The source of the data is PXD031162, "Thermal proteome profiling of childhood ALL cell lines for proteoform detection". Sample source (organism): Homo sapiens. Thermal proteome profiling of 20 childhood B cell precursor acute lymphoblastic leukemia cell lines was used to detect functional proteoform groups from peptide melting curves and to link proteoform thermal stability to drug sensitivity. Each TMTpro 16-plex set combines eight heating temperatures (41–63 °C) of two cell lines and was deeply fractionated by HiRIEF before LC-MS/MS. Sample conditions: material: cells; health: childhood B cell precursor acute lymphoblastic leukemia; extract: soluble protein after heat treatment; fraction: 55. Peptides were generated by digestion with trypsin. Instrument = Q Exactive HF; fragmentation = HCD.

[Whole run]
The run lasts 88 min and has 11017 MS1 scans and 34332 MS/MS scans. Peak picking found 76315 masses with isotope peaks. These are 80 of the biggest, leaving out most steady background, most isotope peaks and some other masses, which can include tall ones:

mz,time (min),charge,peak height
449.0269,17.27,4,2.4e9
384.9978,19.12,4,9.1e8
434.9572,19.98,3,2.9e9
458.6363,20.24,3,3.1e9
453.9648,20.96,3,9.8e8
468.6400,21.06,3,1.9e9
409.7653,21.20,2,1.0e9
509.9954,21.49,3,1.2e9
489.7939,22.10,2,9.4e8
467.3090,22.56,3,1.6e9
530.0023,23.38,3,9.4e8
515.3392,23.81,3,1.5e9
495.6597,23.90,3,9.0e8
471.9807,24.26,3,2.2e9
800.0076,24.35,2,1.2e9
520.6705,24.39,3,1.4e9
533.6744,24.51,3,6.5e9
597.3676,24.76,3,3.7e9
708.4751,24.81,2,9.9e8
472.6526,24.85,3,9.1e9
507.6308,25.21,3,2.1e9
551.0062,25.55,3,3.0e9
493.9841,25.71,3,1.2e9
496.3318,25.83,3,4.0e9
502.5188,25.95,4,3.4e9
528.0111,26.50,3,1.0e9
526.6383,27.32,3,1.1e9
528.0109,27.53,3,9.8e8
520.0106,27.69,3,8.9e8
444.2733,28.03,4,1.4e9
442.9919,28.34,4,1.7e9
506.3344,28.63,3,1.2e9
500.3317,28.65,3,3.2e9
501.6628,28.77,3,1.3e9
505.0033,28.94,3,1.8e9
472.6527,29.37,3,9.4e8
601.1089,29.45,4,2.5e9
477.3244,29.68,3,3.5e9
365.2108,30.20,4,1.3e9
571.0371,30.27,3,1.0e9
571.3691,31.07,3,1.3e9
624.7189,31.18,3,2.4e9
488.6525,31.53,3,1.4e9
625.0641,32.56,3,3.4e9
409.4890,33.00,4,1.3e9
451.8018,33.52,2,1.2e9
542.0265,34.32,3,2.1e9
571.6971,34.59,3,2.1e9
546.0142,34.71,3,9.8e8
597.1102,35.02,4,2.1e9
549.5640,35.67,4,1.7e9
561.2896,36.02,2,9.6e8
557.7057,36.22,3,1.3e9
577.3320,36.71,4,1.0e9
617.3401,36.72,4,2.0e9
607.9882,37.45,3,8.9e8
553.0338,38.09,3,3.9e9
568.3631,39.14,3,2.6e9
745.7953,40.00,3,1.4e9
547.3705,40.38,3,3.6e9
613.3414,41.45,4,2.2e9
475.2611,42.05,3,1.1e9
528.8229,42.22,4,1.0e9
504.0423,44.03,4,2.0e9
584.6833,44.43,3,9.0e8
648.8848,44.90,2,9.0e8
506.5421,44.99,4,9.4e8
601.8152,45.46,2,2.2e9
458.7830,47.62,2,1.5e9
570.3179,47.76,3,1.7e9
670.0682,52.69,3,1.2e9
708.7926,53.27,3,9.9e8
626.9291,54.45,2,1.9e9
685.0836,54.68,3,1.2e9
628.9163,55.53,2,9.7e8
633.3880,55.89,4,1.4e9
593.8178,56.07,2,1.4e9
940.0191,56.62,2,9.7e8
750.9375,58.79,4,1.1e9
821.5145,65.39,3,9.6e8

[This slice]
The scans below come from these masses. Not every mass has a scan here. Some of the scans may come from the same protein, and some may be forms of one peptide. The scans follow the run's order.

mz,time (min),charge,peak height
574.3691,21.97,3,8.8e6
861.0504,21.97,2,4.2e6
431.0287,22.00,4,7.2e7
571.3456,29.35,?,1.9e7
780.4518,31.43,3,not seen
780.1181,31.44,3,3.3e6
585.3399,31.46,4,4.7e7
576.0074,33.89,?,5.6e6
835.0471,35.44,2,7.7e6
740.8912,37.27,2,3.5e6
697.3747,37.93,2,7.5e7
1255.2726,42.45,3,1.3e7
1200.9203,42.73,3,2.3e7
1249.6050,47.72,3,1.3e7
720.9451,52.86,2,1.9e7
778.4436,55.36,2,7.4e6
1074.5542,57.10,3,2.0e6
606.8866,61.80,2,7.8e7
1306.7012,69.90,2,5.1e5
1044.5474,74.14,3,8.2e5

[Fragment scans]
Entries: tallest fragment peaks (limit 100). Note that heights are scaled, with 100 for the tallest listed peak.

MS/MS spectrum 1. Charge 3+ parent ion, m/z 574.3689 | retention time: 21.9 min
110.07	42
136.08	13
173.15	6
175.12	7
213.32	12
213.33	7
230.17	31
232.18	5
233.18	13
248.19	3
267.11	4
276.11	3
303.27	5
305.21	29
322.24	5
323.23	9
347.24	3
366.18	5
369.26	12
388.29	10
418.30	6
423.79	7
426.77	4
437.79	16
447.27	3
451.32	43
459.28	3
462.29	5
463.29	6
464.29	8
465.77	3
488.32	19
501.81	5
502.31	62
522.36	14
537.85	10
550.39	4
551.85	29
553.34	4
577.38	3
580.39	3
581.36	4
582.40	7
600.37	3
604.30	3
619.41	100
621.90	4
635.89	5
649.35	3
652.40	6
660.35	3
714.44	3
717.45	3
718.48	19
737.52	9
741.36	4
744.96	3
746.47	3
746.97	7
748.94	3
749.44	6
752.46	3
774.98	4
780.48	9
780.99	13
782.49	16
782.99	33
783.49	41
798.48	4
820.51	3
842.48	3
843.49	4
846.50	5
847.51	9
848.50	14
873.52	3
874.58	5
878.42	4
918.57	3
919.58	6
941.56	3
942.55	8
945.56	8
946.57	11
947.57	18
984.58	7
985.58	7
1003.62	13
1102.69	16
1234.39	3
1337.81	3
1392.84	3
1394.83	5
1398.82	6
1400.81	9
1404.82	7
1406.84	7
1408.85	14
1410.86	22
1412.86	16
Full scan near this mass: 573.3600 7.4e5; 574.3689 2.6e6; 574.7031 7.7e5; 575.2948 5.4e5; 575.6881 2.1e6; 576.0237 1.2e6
Annotation: 619.41 is y3, 502.31 is b3^2+, 451.32 is y1, 110.07 is immonium H, 551.85 is b4^2+, 305.21 is tag ion, 718.48 is y4, 437.79 is b2^2+, 1102.69 is b4, 522.36 is y2, 1003.62 is b3, 369.26 is b1^2+, 737.52 is b1, 985.58 is y6 13C, 984.58 is y6, 874.58 is b2, 366.18 is internal HEV, 635.89 is b6^2+, 600.37 is b5^2+
Candidates, best first:
* [TMTpro]-K[TMTpro]HEVPAK[TMTpro] (very high, 99%)

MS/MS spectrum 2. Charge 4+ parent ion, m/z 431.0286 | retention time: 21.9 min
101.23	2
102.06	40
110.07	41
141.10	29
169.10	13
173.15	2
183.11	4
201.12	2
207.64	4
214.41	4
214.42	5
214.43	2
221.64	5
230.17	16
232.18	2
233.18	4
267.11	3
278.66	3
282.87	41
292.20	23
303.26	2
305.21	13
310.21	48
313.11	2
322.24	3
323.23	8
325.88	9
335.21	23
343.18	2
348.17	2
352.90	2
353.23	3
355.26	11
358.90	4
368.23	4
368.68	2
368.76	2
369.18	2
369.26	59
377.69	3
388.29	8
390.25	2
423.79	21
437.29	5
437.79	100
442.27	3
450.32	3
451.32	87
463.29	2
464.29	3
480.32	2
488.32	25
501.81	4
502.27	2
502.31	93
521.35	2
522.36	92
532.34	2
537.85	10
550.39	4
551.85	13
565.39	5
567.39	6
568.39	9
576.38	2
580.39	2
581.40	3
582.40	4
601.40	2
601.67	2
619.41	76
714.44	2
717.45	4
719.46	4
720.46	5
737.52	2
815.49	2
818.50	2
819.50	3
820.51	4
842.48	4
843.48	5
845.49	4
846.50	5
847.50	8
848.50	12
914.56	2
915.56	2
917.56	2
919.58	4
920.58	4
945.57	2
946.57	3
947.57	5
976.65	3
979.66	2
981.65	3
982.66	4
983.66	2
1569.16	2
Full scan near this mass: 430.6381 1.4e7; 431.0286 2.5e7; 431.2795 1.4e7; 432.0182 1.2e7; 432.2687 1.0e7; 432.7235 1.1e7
The same neutral mass as scan 1, in a different charge state and at about the same time. The peaks in common include scan 1's b1, b1^2+, b2^2+, b3^2+, b4^2+, y1, y2 and y3.
Annotation: 437.79 is b2^2+, 502.31 is b3^2+, 522.36 is y2, 451.32 is y1, 619.41 is y3, 369.26 is b1^2+, 310.21 is y3^2+, 110.07 is immonium H, 102.06 is immonium E, 141.10 is internal PA-28, 292.20 is b2^3+, 335.21 is b3^3+, 169.10 is internal PA, 305.21 is tag ion, 551.85 is b4^2+, 368.23 is b4^3+, 267.11 is internal HE, 737.52 is b1, 601.40 is y3-18
Candidates, best first:
* [TMTpro]-K[TMTpro]HEVPAK[TMTpro] (high, 95%)

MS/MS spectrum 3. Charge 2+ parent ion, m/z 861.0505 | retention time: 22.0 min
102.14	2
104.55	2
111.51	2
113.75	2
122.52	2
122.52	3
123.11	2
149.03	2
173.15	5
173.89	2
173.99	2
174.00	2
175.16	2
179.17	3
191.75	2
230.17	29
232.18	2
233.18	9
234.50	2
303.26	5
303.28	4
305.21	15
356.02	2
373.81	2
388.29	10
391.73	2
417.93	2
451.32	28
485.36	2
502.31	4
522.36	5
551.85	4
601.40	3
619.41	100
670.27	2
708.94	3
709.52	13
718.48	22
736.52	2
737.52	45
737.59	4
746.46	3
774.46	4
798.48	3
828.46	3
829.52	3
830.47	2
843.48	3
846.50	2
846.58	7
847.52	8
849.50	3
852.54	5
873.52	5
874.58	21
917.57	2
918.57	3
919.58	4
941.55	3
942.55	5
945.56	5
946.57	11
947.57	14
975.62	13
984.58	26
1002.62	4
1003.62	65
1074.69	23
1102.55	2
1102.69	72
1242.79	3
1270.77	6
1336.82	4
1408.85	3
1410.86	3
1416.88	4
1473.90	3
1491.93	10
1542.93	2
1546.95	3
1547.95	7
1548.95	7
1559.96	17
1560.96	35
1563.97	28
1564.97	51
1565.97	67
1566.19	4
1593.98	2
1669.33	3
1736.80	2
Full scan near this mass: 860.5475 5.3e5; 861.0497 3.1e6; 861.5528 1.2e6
The same neutral mass as scan 2, at another charge and at about the same time. The peaks in common include that scan's b1, b4^2+, y1, y2 and y3.
Annotation: 619.41 is y3, 1102.69 is b4, 1003.62 is b3, 737.52 is b1, 451.32 is y1, 984.58 is y6, 1074.69 is a4, 718.48 is y4, 874.58 is b2, 305.21 is tag ion, 709.52 is a1, 975.62 is a3, 847.52 is y5, 846.58 is a2, 1270.77 is b6, 522.36 is y2, 852.54 is p-17^2+, 551.85 is b4^2+, 1242.79 is a6, 829.52 is y5-18, 601.40 is y3-18
Candidates, best first:
* [TMTpro]-K[TMTpro]HEVPAK[TMTpro] (very high, 99%)

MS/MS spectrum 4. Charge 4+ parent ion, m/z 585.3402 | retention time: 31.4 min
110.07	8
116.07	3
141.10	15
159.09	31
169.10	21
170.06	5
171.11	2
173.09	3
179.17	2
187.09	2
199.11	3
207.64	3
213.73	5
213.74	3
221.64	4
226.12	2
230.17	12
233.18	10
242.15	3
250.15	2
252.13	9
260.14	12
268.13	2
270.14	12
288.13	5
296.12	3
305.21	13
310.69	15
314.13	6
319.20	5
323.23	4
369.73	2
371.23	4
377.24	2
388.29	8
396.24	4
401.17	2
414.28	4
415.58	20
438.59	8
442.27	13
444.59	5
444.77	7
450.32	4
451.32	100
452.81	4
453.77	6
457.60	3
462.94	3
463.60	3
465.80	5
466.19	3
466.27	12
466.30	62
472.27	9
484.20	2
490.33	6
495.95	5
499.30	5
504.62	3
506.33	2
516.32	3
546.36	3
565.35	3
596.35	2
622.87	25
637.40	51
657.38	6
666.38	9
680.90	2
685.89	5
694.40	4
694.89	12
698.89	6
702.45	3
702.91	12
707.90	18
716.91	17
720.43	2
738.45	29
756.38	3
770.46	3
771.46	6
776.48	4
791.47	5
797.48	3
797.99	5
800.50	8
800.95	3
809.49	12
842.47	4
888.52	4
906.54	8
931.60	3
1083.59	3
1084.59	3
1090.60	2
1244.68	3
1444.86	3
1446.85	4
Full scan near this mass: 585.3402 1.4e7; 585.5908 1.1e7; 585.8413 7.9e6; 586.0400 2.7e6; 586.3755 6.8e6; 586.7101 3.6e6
Annotation: 451.32 is y1, 466.30 is b3^2+, 637.40 is y2, 159.09 is immonium W, 738.45 is y3, 622.87 is b6^2+, 169.10 is internal PA, 415.58 is b6^3+, 707.90 is b8-18^2+, 716.91 is b8^2+, 310.69 is y2-17^2+, 141.10 is internal PA-28, 305.21 is tag ion, 442.27 is b1, 270.14 is internal TPA, 809.49 is y4, 260.14 is internal TW-28, 666.38 is b7^2+, 252.13 is internal TPA-18, 906.54 is y5, 110.07 is immonium H, 444.77 is y5-18^2+, 314.13 is internal PTD, 490.33 is internal GK[TMTpro], 453.77 is y5^2+, 657.38 is b7-18^2+, 499.30 is b2, 444.59 is b7^3+, 288.13 is internal TW, 791.47 is y4-18, 319.20 is y2^2+, 221.64 is b1^2+, 414.28 is a1, 888.52 is y5-18, 396.24 is y4-18^2+, 842.47 is b11-18^2+, 800.95 is b10^2+, 296.12 is internal PTD-18, 565.35 is b5^2+, 199.11 is internal PT, 173.09 is internal AT, 931.60 is b3, 369.73 is y3^2+, 171.11 is internal PT-28, 401.17 is internal PTDS, 720.43 is y3-18, 377.24 is b5^3+, 250.15 is b2^2+
Candidates, best first:
* [TMTpro]-HGK[TMTpro]PTDSTPATWK[TMTpro] (very high, 99%)

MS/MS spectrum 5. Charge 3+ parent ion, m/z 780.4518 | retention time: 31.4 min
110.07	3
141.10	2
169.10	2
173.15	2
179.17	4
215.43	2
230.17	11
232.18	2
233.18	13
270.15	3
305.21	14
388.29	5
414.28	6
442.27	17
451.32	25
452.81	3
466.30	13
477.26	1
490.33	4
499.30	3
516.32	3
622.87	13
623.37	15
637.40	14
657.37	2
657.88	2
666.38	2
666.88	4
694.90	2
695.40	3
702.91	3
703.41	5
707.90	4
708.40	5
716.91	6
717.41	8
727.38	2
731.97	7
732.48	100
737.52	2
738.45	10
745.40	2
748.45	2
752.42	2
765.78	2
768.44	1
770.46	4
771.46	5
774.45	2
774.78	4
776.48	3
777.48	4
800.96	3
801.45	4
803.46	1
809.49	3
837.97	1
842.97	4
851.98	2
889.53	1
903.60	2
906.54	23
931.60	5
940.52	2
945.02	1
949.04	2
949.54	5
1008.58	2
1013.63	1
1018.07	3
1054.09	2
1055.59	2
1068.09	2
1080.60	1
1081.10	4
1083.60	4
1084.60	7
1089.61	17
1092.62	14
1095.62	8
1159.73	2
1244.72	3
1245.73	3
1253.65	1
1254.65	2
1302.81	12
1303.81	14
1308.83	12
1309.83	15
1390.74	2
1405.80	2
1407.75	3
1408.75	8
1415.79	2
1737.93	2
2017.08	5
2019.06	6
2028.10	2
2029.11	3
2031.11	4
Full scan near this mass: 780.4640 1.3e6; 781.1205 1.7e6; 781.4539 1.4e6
Annotation: 451.32 is y1, 906.54 is y5, 442.27 is b1, 623.37 is b6^2+ 13C, 637.40 is y2, 305.21 is tag ion, 466.30 is b3^2+, 622.87 is b6^2+, 738.45 is y3, 1408.75 is y10 13C, 717.41 is b8^2+ 13C, 414.28 is a1, 716.91 is b8^2+, 949.54 is y12^2+ 13C, 708.40 is b8-18^2+ 13C, 931.60 is b3, 707.90 is b8-18^2+, 666.88 is b7^2+ 13C, 801.45 is b10^2+ 13C, 774.78 is p-17^3+ 13C, 499.30 is b2, 110.07 is immonium H, 809.49 is y4, 1407.75 is y10, 1245.73 is b6 13C, 800.96 is b10^2+, 1244.72 is b6, 270.15 is internal TPA, 666.38 is b7^2+, 774.45 is p-17^3+, 949.04 is y12^2+, 657.88 is b7-18^2+ 13C, 657.37 is b7-18^2+, 903.60 is a3
Candidates, best first:
* [TMTpro]-HGK[TMTpro]PTDSTPATWK[TMTpro] via the M+1 peak (very high, 99%)

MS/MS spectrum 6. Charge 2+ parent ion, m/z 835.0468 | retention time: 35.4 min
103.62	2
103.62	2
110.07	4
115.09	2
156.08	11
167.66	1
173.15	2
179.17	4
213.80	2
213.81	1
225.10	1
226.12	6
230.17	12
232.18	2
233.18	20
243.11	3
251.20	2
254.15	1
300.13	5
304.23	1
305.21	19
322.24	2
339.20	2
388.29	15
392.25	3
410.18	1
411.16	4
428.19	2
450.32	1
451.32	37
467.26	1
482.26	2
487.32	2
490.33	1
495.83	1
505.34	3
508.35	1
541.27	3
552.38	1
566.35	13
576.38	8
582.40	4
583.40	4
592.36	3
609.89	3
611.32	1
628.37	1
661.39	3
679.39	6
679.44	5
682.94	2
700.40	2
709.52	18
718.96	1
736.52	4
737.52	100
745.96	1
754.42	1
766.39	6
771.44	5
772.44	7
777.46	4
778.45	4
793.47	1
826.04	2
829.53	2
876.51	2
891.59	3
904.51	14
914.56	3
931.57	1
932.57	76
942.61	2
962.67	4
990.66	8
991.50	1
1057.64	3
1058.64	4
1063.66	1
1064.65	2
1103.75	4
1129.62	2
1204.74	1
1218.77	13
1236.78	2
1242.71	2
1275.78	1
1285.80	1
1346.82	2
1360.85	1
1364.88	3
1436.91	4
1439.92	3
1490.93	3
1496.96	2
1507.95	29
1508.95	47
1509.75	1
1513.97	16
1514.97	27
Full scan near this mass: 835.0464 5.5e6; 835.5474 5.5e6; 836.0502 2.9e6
Annotation: 737.52 is b1, 932.57 is y6, 451.32 is y1, 305.21 is tag ion, 709.52 is a1, 1218.77 is b6, 566.35 is y2, 990.66 is b4, 679.44 is y3, 1103.75 is b5, 962.67 is a4, 609.89 is b6^2+, 891.59 is b3, 914.56 is y6-18, 482.26 is internal PGVID, 487.32 is b4-17^2+, 826.04 is p-18^2+, 254.15 is internal PGV, 495.83 is b4^2+, 552.38 is b5^2+
Candidates, best first:
* [TMTpro]-K[TMTpro]PGVIDK[TMTpro] (moderate, 75%)

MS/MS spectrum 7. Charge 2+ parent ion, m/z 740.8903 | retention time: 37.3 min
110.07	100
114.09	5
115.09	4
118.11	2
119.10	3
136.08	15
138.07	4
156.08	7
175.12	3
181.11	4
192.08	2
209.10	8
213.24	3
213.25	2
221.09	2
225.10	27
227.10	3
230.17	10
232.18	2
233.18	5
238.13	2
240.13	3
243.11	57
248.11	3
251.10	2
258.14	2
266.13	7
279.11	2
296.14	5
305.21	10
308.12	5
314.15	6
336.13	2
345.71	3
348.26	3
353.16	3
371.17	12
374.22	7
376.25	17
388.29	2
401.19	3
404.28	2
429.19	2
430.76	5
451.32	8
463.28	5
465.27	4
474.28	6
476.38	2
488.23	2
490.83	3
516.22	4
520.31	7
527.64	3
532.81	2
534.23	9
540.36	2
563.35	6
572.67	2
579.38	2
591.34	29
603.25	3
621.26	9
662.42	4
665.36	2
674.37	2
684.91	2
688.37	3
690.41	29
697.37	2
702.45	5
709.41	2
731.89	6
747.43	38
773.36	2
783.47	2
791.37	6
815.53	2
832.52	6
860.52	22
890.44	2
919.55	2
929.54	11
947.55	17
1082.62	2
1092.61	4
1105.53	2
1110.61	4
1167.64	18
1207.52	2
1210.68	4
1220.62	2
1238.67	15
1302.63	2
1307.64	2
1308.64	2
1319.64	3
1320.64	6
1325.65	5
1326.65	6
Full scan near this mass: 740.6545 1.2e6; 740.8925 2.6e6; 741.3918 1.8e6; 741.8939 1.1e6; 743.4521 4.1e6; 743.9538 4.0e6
Annotation: 110.07 is immonium H, 243.11 is y2, 747.43 is b6, 690.41 is b5, 591.34 is b4, 225.10 is y2-18, 860.52 is b7, 1167.64 is b10, 376.25 is b1, 947.55 is b8, 1238.67 is b11, 136.08 is immonium Y, 371.17 is y4, 929.54 is b8-18, 305.21 is tag ion, 534.23 is y5, 621.26 is y6, 209.10 is internal AH, 520.31 is b3, 266.13 is internal GAH, 314.15 is y3, 731.89 is p-18^2+, 791.37 is y8, 563.35 is a4, 832.52 is a7, 463.28 is b2, 296.14 is y3-18, 308.12 is internal SYG, 516.22 is y5-18, 1092.61 is b9-18, 662.42 is a5, 181.11 is internal AH-28, 1210.68 is a11, 1110.61 is b9, 348.26 is a1, 353.16 is y4-18, 603.25 is y6-18, 688.37 is b12^2+, 240.13 is internal GLS-18, 1082.62 is a9, 1105.53 is y12, 429.19 is internal YGAH, 919.55 is a8, 890.44 is y9, 258.14 is internal GLS, 221.09 is internal YG, 773.36 is y8-18, 251.10 is internal SY
Candidates, best first:
* [TMTpro]-ASGAVGLSYGAHS (very high, 99%)

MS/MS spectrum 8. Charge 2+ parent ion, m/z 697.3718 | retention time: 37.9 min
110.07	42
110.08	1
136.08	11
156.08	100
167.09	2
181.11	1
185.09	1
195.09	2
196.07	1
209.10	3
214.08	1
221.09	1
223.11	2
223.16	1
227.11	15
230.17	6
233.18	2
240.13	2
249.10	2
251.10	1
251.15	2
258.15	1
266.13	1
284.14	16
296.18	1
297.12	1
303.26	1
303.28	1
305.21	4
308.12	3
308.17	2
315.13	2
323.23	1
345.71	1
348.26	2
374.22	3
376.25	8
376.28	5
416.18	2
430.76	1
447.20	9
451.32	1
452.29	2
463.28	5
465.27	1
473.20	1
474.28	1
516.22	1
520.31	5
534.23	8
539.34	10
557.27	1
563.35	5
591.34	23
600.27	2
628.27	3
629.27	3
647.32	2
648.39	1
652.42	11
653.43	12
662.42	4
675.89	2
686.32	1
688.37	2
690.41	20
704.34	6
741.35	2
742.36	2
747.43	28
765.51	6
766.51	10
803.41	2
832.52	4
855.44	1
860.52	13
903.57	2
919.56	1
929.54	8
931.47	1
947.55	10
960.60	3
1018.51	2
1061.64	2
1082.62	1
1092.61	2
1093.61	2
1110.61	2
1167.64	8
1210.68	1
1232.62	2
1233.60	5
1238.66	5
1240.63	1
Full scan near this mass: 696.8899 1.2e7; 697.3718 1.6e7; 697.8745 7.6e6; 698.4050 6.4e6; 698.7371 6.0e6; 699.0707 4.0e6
Compared with scan 7, the neutral mass is about 87.04 Da lighter. Shared peaks include that scan's b3, b4, b5, b6, b7, b8, b9 and b10. Moved by the same mass: scan 7's y2 to 156.08 (y1 here), y3 to 227.11 (y2 here), y4 to 284.14 (y3 here), y5 to 447.20 (y4 here), y6 to 534.23 (y5 here).
Annotation: 156.08 is y1, 110.07 is immonium H, 747.43 is b6, 591.34 is b4, 690.41 is b5, 284.14 is y3, 227.11 is y2, 860.52 is b7, 136.08 is immonium Y, 947.55 is b8, 447.20 is y4, 376.25 is b1, 534.23 is y5, 1167.64 is b10, 929.54 is b8-18, 704.34 is y7, 520.31 is b3, 563.35 is a4, 463.28 is b2, 832.52 is a7, 305.21 is tag ion, 662.42 is a5, 209.10 is y2-18, 308.12 is internal SYG, 240.13 is internal GLS-18, 803.41 is y8, 348.26 is a1, 1093.61 is b9-18 13C, 647.32 is y6, 223.11 is internal SY-28, 1092.61 is b9-18, 1110.61 is b9, 688.37 is p-18^2+, 1018.51 is y11, 258.15 is internal GLS, 266.13 is y3-18, 919.56 is a8, 516.22 is y5-18, 1082.62 is a9, 251.10 is internal SY, 686.32 is y7-18, 221.09 is internal YG, 931.47 is y10
Candidates, best first:
* [TMTpro]-ASGAVGLSYGAH (very high, 99%)

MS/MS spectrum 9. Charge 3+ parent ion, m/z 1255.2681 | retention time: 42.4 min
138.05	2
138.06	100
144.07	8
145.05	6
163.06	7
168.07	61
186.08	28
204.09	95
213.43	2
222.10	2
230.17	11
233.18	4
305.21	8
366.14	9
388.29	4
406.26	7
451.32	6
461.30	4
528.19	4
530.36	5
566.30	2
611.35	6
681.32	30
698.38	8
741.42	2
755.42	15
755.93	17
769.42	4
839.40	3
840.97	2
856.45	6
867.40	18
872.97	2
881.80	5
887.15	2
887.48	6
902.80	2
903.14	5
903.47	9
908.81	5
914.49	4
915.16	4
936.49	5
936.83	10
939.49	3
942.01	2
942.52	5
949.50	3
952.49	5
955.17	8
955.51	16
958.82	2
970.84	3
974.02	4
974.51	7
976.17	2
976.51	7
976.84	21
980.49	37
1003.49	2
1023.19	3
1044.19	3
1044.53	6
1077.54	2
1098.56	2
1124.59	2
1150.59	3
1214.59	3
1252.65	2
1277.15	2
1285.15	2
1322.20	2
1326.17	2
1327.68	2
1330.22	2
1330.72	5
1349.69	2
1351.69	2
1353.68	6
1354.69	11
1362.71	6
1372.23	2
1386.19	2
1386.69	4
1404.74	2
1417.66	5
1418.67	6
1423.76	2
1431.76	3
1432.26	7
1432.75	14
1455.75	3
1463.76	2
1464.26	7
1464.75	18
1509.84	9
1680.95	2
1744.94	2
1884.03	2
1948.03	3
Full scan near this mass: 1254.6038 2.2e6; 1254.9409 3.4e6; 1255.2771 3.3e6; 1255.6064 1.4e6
Annotation: no ion series assigned
Candidates, best first: not identified

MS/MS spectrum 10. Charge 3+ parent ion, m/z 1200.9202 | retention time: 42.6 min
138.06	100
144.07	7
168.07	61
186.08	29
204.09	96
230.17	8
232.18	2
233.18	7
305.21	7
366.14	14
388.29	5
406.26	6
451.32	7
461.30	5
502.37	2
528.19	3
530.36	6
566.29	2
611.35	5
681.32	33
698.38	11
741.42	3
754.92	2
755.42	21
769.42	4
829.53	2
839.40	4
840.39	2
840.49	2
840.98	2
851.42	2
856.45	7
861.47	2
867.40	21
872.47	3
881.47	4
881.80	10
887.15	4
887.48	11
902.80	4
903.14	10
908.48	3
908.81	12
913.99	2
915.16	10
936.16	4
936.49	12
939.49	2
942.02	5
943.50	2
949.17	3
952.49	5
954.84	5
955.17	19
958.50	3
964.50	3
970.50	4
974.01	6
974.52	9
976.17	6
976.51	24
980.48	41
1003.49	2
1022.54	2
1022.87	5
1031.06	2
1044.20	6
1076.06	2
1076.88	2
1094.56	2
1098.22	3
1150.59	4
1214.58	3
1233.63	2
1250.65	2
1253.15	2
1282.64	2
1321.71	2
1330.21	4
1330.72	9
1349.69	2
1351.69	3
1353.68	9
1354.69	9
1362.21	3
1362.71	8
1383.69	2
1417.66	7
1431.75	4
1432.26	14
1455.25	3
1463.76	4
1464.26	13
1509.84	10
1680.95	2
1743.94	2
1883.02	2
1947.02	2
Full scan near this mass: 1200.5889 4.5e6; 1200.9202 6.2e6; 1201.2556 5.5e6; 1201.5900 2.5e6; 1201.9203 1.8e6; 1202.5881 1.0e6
Annotation: 138.06 is oxonium HexNAc fragment, 204.09 is oxonium HexNAc, 168.07 is oxonium HexNAc-2H2O, 980.48 is b5, 681.32 is b3, 186.08 is oxonium HexNAc-H2O, 755.42 is b7^2+, 867.40 is b4, 366.14 is oxonium HexHexNAc, 1464.26 is Y1^2+ 13C, 698.38 is y3, 1509.84 is b7, 1362.71 is Y0^2+ 13C, 451.32 is y1, 305.21 is tag ion, 856.45 is y5, 144.07 is oxonium HexNAc fragment, 406.26 is b1, 530.36 is internal PK[TMTpro], 976.17 is Y1^3+, 611.35 is y2, 952.49 is a5, 769.42 is y4, 839.40 is a4, 1150.59 is y14-18^2+, 1463.76 is Y1^2+, 908.48 is Y0^3+, 872.47 is y10^2+, 1362.21 is Y0^2+, 528.19 is oxonium Hex2HexNAc, 1214.58 is y8, 566.29 is b2, 939.49 is y6-64, 1743.94 is y10, 829.53 is internal WLPK[TMTpro], 502.37 is internal PK[TMTpro]-28, 1003.49 is y6
Candidates, best first:
* [TMTpro]-TC[Carbamidomethyl]DWLPK[TMTpro]PNM[Oxidation]SASC[Carbamidomethyl]K[TMTpro], glycosylated (about 876 Da of glycan, composition uncertain), taking the precursor as the M+1 isotope peak (high, 90%)

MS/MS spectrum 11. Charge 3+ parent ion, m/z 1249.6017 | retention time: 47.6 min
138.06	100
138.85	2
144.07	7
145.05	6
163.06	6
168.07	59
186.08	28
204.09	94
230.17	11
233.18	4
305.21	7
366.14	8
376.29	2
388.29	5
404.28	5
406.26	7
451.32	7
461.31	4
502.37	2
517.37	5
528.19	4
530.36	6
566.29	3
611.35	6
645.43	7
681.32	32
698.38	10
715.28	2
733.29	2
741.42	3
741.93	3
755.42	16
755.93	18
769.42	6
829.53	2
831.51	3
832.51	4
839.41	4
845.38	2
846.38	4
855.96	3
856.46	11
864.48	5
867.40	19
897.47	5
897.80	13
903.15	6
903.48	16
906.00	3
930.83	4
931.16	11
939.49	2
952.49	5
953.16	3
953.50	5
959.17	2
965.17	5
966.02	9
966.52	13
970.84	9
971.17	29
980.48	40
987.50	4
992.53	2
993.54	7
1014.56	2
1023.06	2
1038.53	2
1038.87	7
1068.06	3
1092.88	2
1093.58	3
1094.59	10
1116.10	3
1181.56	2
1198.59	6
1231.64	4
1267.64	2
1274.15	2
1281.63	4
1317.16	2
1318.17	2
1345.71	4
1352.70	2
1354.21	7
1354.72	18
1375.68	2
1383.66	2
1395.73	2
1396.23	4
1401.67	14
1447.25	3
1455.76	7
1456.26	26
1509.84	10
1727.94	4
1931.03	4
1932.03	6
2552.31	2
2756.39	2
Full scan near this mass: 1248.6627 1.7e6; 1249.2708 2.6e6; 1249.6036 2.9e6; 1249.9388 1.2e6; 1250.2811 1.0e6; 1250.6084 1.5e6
Annotation: 138.06 is oxonium HexNAc fragment, 204.09 is oxonium HexNAc, 168.07 is oxonium HexNAc-2H2O, 980.48 is b5, 681.32 is b3, 971.17 is Y1^3+ 13C, 186.08 is oxonium HexNAc-H2O, 867.40 is b4, 1354.72 is Y0^2+ 13C, 755.93 is b7^2+ 13C, 755.42 is b7^2+, 903.48 is Y0^3+ 13C, 856.46 is y5, 698.38 is y3, 1509.84 is b7, 970.84 is Y1^3+, 366.14 is oxonium HexHexNAc, 305.21 is tag ion, 1455.76 is Y1^2+, 451.32 is y1, 1354.21 is Y0^2+, 144.07 is oxonium HexNAc fragment, 406.26 is b1, 769.42 is y4, 1198.59 is y8, 611.35 is y2, 530.36 is internal PK[TMTpro], 903.15 is Y0^3+, 953.50 is a5 13C, 952.49 is a5, 864.48 is y10^2+, 987.50 is y6, 839.41 is a4, 1727.94 is y10, 528.19 is oxonium Hex2HexNAc, 566.29 is b2, 855.96 is y10-17^2+, 829.53 is internal WLPK[TMTpro], 1038.53 is Y2^3+, 1181.56 is y8-17, 502.37 is internal PK[TMTpro]-28
Candidates, best first:
* [TMTpro]-TC[Carbamidomethyl]DWLPK[TMTpro]PNMSASC[Carbamidomethyl]K[TMTpro] plus an N-glycan near 1038 Da; its composition is open, taking the precursor as the M+1 isotope peak (high, 90%)

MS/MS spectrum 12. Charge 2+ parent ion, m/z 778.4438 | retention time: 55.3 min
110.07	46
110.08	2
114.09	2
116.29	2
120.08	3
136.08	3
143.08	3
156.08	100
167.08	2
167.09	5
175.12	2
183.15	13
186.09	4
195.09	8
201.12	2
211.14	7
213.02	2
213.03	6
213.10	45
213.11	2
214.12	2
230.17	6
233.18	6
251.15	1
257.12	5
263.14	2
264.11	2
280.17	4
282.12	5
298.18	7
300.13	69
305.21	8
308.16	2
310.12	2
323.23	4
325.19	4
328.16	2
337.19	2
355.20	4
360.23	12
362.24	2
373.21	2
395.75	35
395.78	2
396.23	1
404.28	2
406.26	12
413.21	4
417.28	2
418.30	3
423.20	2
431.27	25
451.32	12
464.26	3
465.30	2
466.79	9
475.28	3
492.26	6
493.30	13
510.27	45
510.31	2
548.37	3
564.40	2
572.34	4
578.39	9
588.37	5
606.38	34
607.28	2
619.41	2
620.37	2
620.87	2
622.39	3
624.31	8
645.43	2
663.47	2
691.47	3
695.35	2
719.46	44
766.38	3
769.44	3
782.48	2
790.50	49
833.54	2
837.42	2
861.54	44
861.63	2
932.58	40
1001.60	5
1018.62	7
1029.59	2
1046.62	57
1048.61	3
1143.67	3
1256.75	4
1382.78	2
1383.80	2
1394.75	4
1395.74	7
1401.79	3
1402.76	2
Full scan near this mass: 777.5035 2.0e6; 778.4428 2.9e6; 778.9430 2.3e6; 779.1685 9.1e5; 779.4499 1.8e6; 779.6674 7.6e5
Annotation: 156.08 is y1, 300.13 is y3, 1046.62 is b8, 790.50 is b5, 110.07 is immonium H, 510.27 is y5, 213.10 is y2, 719.46 is b4, 861.54 is b6, 932.58 is b7, 606.38 is b3, 493.30 is b2, 183.15 is internal PI-28, 406.26 is b1, 578.39 is a3, 195.09 is y2-18, 305.21 is tag ion, 624.31 is y6, 1018.62 is a8, 211.14 is internal PI, 298.18 is internal PIS, 492.26 is y5-18, 588.37 is b3-18, 282.12 is y3-18, 257.12 is internal AAN, 280.17 is internal PIS-18, 325.19 is internal NPI, 355.20 is internal PISG, 413.21 is y4, 1256.75 is b10, 186.09 is internal AN, 766.38 is y8, 769.44 is p-18^2+, 1143.67 is b9, 691.47 is a4, 143.08 is internal AA, 475.28 is b2-18, 837.42 is y9, 695.35 is y7, 328.16 is internal AAAN, 1029.59 is b8-17, 465.30 is a2, 201.12 is internal SI, 607.28 is y6-17, 833.54 is a6, 214.12 is internal AAA, 396.23 is internal ANPI
Candidates, best first:
* [TMTpro]-TSILAAANPISGH (very high, 99%)

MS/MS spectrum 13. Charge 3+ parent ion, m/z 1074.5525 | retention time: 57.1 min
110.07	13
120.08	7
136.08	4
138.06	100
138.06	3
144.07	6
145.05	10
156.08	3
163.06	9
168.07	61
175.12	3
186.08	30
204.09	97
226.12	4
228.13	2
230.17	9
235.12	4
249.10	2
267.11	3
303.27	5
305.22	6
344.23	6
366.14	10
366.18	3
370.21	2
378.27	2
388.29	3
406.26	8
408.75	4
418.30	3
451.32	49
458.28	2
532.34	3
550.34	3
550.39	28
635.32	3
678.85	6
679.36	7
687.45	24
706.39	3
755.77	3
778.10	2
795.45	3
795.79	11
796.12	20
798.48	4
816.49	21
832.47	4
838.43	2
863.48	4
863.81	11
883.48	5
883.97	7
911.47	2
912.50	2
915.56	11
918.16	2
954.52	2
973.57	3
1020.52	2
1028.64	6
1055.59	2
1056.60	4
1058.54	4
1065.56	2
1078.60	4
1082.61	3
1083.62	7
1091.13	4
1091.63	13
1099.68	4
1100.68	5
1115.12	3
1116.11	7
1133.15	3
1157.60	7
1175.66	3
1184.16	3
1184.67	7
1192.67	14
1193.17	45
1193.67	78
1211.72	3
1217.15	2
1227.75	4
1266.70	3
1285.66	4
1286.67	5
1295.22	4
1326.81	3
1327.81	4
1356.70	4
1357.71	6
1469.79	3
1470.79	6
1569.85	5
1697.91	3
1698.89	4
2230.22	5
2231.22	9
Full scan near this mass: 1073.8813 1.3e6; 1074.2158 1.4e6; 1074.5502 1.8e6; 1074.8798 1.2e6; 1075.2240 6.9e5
Annotation: 138.06 is oxonium HexNAc fragment, 204.09 is oxonium HexNAc, 168.07 is oxonium HexNAc-2H2O, 451.32 is y1, 186.08 is oxonium HexNAc-H2O, 550.39 is y2, 687.45 is y3, 816.49 is y4, 1192.67 is Y1^2+, 110.07 is immonium H, 915.56 is y5, 366.14 is oxonium HexHexNAc, 406.26 is b1, 120.08 is immonium F, 305.22 is tag ion, 1028.64 is y6, 144.07 is oxonium HexNAc fragment, 344.23 is y3^2+, 1100.68 is y7 13C, 798.48 is y4-18, 408.75 is y4^2+, 1227.75 is y8, 1099.68 is y7, 1091.13 is Y0^2+, 1327.81 is y9 13C, 267.11 is internal EH, 1266.70 is b9, 795.45 is Y1^3+, 366.18 is internal VEH, 550.34 is y7^2+, 1326.81 is y9, 228.13 is internal VQ, 1065.56 is b7-17, 378.27 is a1, 249.10 is internal EH-18, 458.28 is y5^2+, 838.43 is b5-17, 954.52 is b6
Candidates, best first:
* [TMTpro]-TNSTFVQALVEHVK[TMTpro] with an N-glycan of about 1038 Da, composition not settled, taking the precursor as the M+2 isotope peak (high, 90%)

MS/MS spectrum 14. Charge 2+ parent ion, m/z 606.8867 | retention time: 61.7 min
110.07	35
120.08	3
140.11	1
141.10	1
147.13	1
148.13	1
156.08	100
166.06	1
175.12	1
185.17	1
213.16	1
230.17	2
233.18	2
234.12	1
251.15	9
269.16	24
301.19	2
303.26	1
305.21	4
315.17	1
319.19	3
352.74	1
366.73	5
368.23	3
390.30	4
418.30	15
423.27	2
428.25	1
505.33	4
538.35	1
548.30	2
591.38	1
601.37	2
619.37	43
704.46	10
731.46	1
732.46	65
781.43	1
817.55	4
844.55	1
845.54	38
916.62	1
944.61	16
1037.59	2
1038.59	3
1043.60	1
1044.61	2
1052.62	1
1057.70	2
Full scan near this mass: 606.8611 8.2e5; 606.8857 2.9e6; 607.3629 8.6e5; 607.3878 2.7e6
Annotation: 156.08 is y1, 732.46 is b4, 619.37 is b3, 845.54 is b5, 110.07 is immonium H, 269.16 is y2, 944.61 is b6, 418.30 is b1, 704.46 is a4, 251.15 is y2-18, 305.21 is tag ion, 390.30 is a1, 505.33 is b2, 817.55 is a5, 368.23 is y3, 1057.70 is b7, 601.37 is b3-18, 185.17 is internal IV-28, 428.25 is internal SNLI, 591.38 is a3, 916.62 is a6, 315.17 is internal SNL, 213.16 is internal IV
Candidates, best first:
* [TMTpro]-ISNLIVLH (high, 95%)

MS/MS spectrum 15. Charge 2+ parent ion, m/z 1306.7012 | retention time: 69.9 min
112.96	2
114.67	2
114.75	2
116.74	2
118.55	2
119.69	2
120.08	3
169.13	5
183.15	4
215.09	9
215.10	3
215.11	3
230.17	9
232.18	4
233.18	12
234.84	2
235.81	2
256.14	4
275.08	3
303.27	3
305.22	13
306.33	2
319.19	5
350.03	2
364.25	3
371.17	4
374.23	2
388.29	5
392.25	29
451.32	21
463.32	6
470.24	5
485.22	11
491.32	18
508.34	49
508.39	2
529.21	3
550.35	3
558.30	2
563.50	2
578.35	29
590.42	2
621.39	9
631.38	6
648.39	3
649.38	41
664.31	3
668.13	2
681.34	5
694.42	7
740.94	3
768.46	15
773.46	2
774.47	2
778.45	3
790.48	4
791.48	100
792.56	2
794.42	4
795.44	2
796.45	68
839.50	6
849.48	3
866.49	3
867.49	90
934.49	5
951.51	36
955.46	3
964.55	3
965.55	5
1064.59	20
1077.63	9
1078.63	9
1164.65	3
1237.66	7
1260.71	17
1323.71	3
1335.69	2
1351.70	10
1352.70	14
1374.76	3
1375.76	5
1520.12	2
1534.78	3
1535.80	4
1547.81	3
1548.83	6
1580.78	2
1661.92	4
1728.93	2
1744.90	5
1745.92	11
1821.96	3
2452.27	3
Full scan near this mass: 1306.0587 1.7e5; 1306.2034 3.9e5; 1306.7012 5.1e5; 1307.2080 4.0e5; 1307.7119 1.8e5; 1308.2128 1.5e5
Annotation: 791.48 is y4, 867.49 is b6, 796.45 is b5, 508.34 is y2, 649.38 is b4, 951.51 is y5, 392.25 is b1, 578.35 is b3, 451.32 is y1, 1064.59 is y6, 491.32 is b2, 1260.71 is y8, 768.46 is a5, 305.22 is tag ion, 1745.92 is y12, 1078.63 is b8 13C, 621.39 is a4, 1077.63 is b8, 694.42 is y3, 1237.66 is b9, 463.32 is a2, 631.38 is b4-18, 839.50 is a6, 470.24 is internal PVLC[Carbamidomethyl], 934.49 is y5-17, 371.17 is internal PIC[Carbamidomethyl], 550.35 is a3, 778.45 is b5-18, 849.48 is b6-18, 120.08 is immonium F, 964.55 is b7, 364.25 is a1, 774.47 is y4-18 13C, 773.46 is y4-18
Candidates, best first:
* [TMTpro]-SVSAFAPIC[Carbamidomethyl]N[Deamidated]PVLC[Carbamidomethyl]PWGK[TMTpro] (moderate, 75%)
* [TMTpro]-SVSAFAPIC[Carbamidomethyl]NPVLC[Carbamidomethyl]PWGK[TMTpro] via the M+1 peak (very low, 20%)
The extra dalton could be deamidation or an isotope peak.

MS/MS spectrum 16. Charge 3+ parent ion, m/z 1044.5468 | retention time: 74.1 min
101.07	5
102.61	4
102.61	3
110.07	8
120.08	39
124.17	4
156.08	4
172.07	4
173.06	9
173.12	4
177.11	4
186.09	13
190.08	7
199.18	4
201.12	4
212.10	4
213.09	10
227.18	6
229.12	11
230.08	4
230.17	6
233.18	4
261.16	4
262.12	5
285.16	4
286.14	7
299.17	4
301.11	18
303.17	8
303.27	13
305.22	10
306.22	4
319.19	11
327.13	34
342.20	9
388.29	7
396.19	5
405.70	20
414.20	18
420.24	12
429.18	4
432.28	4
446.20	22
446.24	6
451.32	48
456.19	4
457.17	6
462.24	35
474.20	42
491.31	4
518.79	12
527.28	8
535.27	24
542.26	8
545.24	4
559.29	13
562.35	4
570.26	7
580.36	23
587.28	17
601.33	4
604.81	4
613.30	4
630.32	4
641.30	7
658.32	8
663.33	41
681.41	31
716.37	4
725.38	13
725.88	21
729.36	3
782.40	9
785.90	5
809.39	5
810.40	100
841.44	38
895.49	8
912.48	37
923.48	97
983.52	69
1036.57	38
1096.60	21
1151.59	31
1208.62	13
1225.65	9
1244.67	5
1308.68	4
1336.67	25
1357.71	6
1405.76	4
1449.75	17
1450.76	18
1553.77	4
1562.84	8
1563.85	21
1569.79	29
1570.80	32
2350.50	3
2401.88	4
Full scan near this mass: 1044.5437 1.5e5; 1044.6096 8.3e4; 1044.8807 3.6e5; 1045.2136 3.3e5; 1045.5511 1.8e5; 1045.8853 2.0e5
Annotation: 810.40 is b4, 923.48 is b5, 983.52 is y6, 451.32 is y1, 474.20 is internal PDNF, 663.33 is b3, 120.08 is immonium F, 1036.57 is b6, 841.44 is y4, 912.48 is y5, 327.13 is internal PDN, 1570.80 is y11 13C, 1151.59 is b7, 681.41 is y3, 1569.79 is y11, 1336.67 is b9, 535.27 is b2, 580.36 is y2, 1096.60 is y7, 301.11 is internal DGQ, 1450.76 is b10 13C, 414.20 is internal LDGQ, 1449.75 is b10, 587.28 is internal PDNFI, 186.09 is internal GQ, 1208.62 is b8, 420.24 is b1, 229.12 is internal LD, 305.22 is tag ion, 213.09 is internal PD, 173.06 is internal DG, 342.20 is internal LLD, 782.40 is a4, 1225.65 is y8-18, 895.49 is a5, 658.32 is internal PDNFIA, 1562.84 is b11, 286.14 is internal LDG, 227.18 is internal LL, 1357.71 is y9, 446.24 is internal NFIA, 262.12 is internal NF, 101.07 is immonium Q, 201.12 is internal LD-28, 562.35 is y2-18, 1308.68 is a9, 199.18 is internal LL-28, 230.08 is internal DN, 299.17 is internal GQL, 261.16 is internal FL
Candidates, best first:
* [TMTpro]-DDQFLLDGQLLPDNFIAAC[Carbamidomethyl]TEK[TMTpro] (very high, 99%)

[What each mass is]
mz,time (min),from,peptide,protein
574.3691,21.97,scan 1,[TMTpro]-K[TMTpro]HEVPAK[TMTpro],PSAP
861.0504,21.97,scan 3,[TMTpro]-K[TMTpro]HEVPAK[TMTpro],PSAP
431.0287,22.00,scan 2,[TMTpro]-K[TMTpro]HEVPAK[TMTpro],PSAP
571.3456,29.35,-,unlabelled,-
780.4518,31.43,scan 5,[TMTpro]-HGK[TMTpro]PTDSTPATWK[TMTpro] via the M+1 peak,DKC1
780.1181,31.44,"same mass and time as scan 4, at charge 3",[TMTpro]-HGK[TMTpro]PTDSTPATWK[TMTpro],DKC1
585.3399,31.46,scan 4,[TMTpro]-HGK[TMTpro]PTDSTPATWK[TMTpro],DKC1
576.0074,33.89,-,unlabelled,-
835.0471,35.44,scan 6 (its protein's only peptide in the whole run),[TMTpro]-K[TMTpro]PGVIDK[TMTpro] (uncertain),"NUP93, if the peptide is right (rests on one peptide)"
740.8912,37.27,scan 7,[TMTpro]-ASGAVGLSYGAHS,IVD
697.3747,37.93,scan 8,[TMTpro]-ASGAVGLSYGAH,IVD
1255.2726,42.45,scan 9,unlabelled,-
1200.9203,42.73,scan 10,"[TMTpro]-TC[Carbamidomethyl]DWLPK[TMTpro]PNM[Oxidation]SASC[Carbamidomethyl]K[TMTpro] with an N-glycan of about 876 Da, composition not settled, taking the precursor as the M+1 isotope peak",PSAP
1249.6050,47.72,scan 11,"[TMTpro]-TC[Carbamidomethyl]DWLPK[TMTpro]PNMSASC[Carbamidomethyl]K[TMTpro] with an N-glycan of about 1038 Da, composition not settled, taking the precursor as the M+1 isotope peak",PSAP
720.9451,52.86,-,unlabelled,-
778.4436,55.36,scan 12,[TMTpro]-TSILAAANPISGH,MCM6
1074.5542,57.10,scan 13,"[TMTpro]-TNSTFVQALVEHVK[TMTpro] with an N-glycan of about 1038 Da, composition not settled, taking the precursor as the M+2 isotope peak",PSAP
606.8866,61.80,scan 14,[TMTpro]-ISNLIVLH,MCM6 (or a close relative)
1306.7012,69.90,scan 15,[TMTpro]-SVSAFAPIC[Carbamidomethyl]N[Deamidated]PVLC[Carbamidomethyl]PWGK[TMTpro] (uncertain),ESD
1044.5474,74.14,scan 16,[TMTpro]-DDQFLLDGQLLPDNFIAAC[Carbamidomethyl]TEK[TMTpro],ESD

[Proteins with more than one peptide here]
- Scans 1, 2, 3, 10, 11 and 13: 3 peptides of Prosaposin (PSAP, P07602). These scans cover residues 93-107, 214-227 and 304-310 of its 524 residues.
- Scans 7 and 8: 2 peptides of Isovaleryl-CoA dehydrogenase, mitochondrial (IVD, P26440). These scans cover residues 121-133 of its 426 residues.
- Scans 12 and 14: 2 peptides of DNA replication licensing factor MCM6 (MCM6, Q14566). These scans cover residues 497-509 and 723-730 of its 821 residues. 1 of the peptides could also come from a close relative.
- Scans 15 and 16: 2 peptides of S-formylglutathione hydrolase (ESD, P10768). These scans cover residues 168-185 and 225-246 of its 282 residues.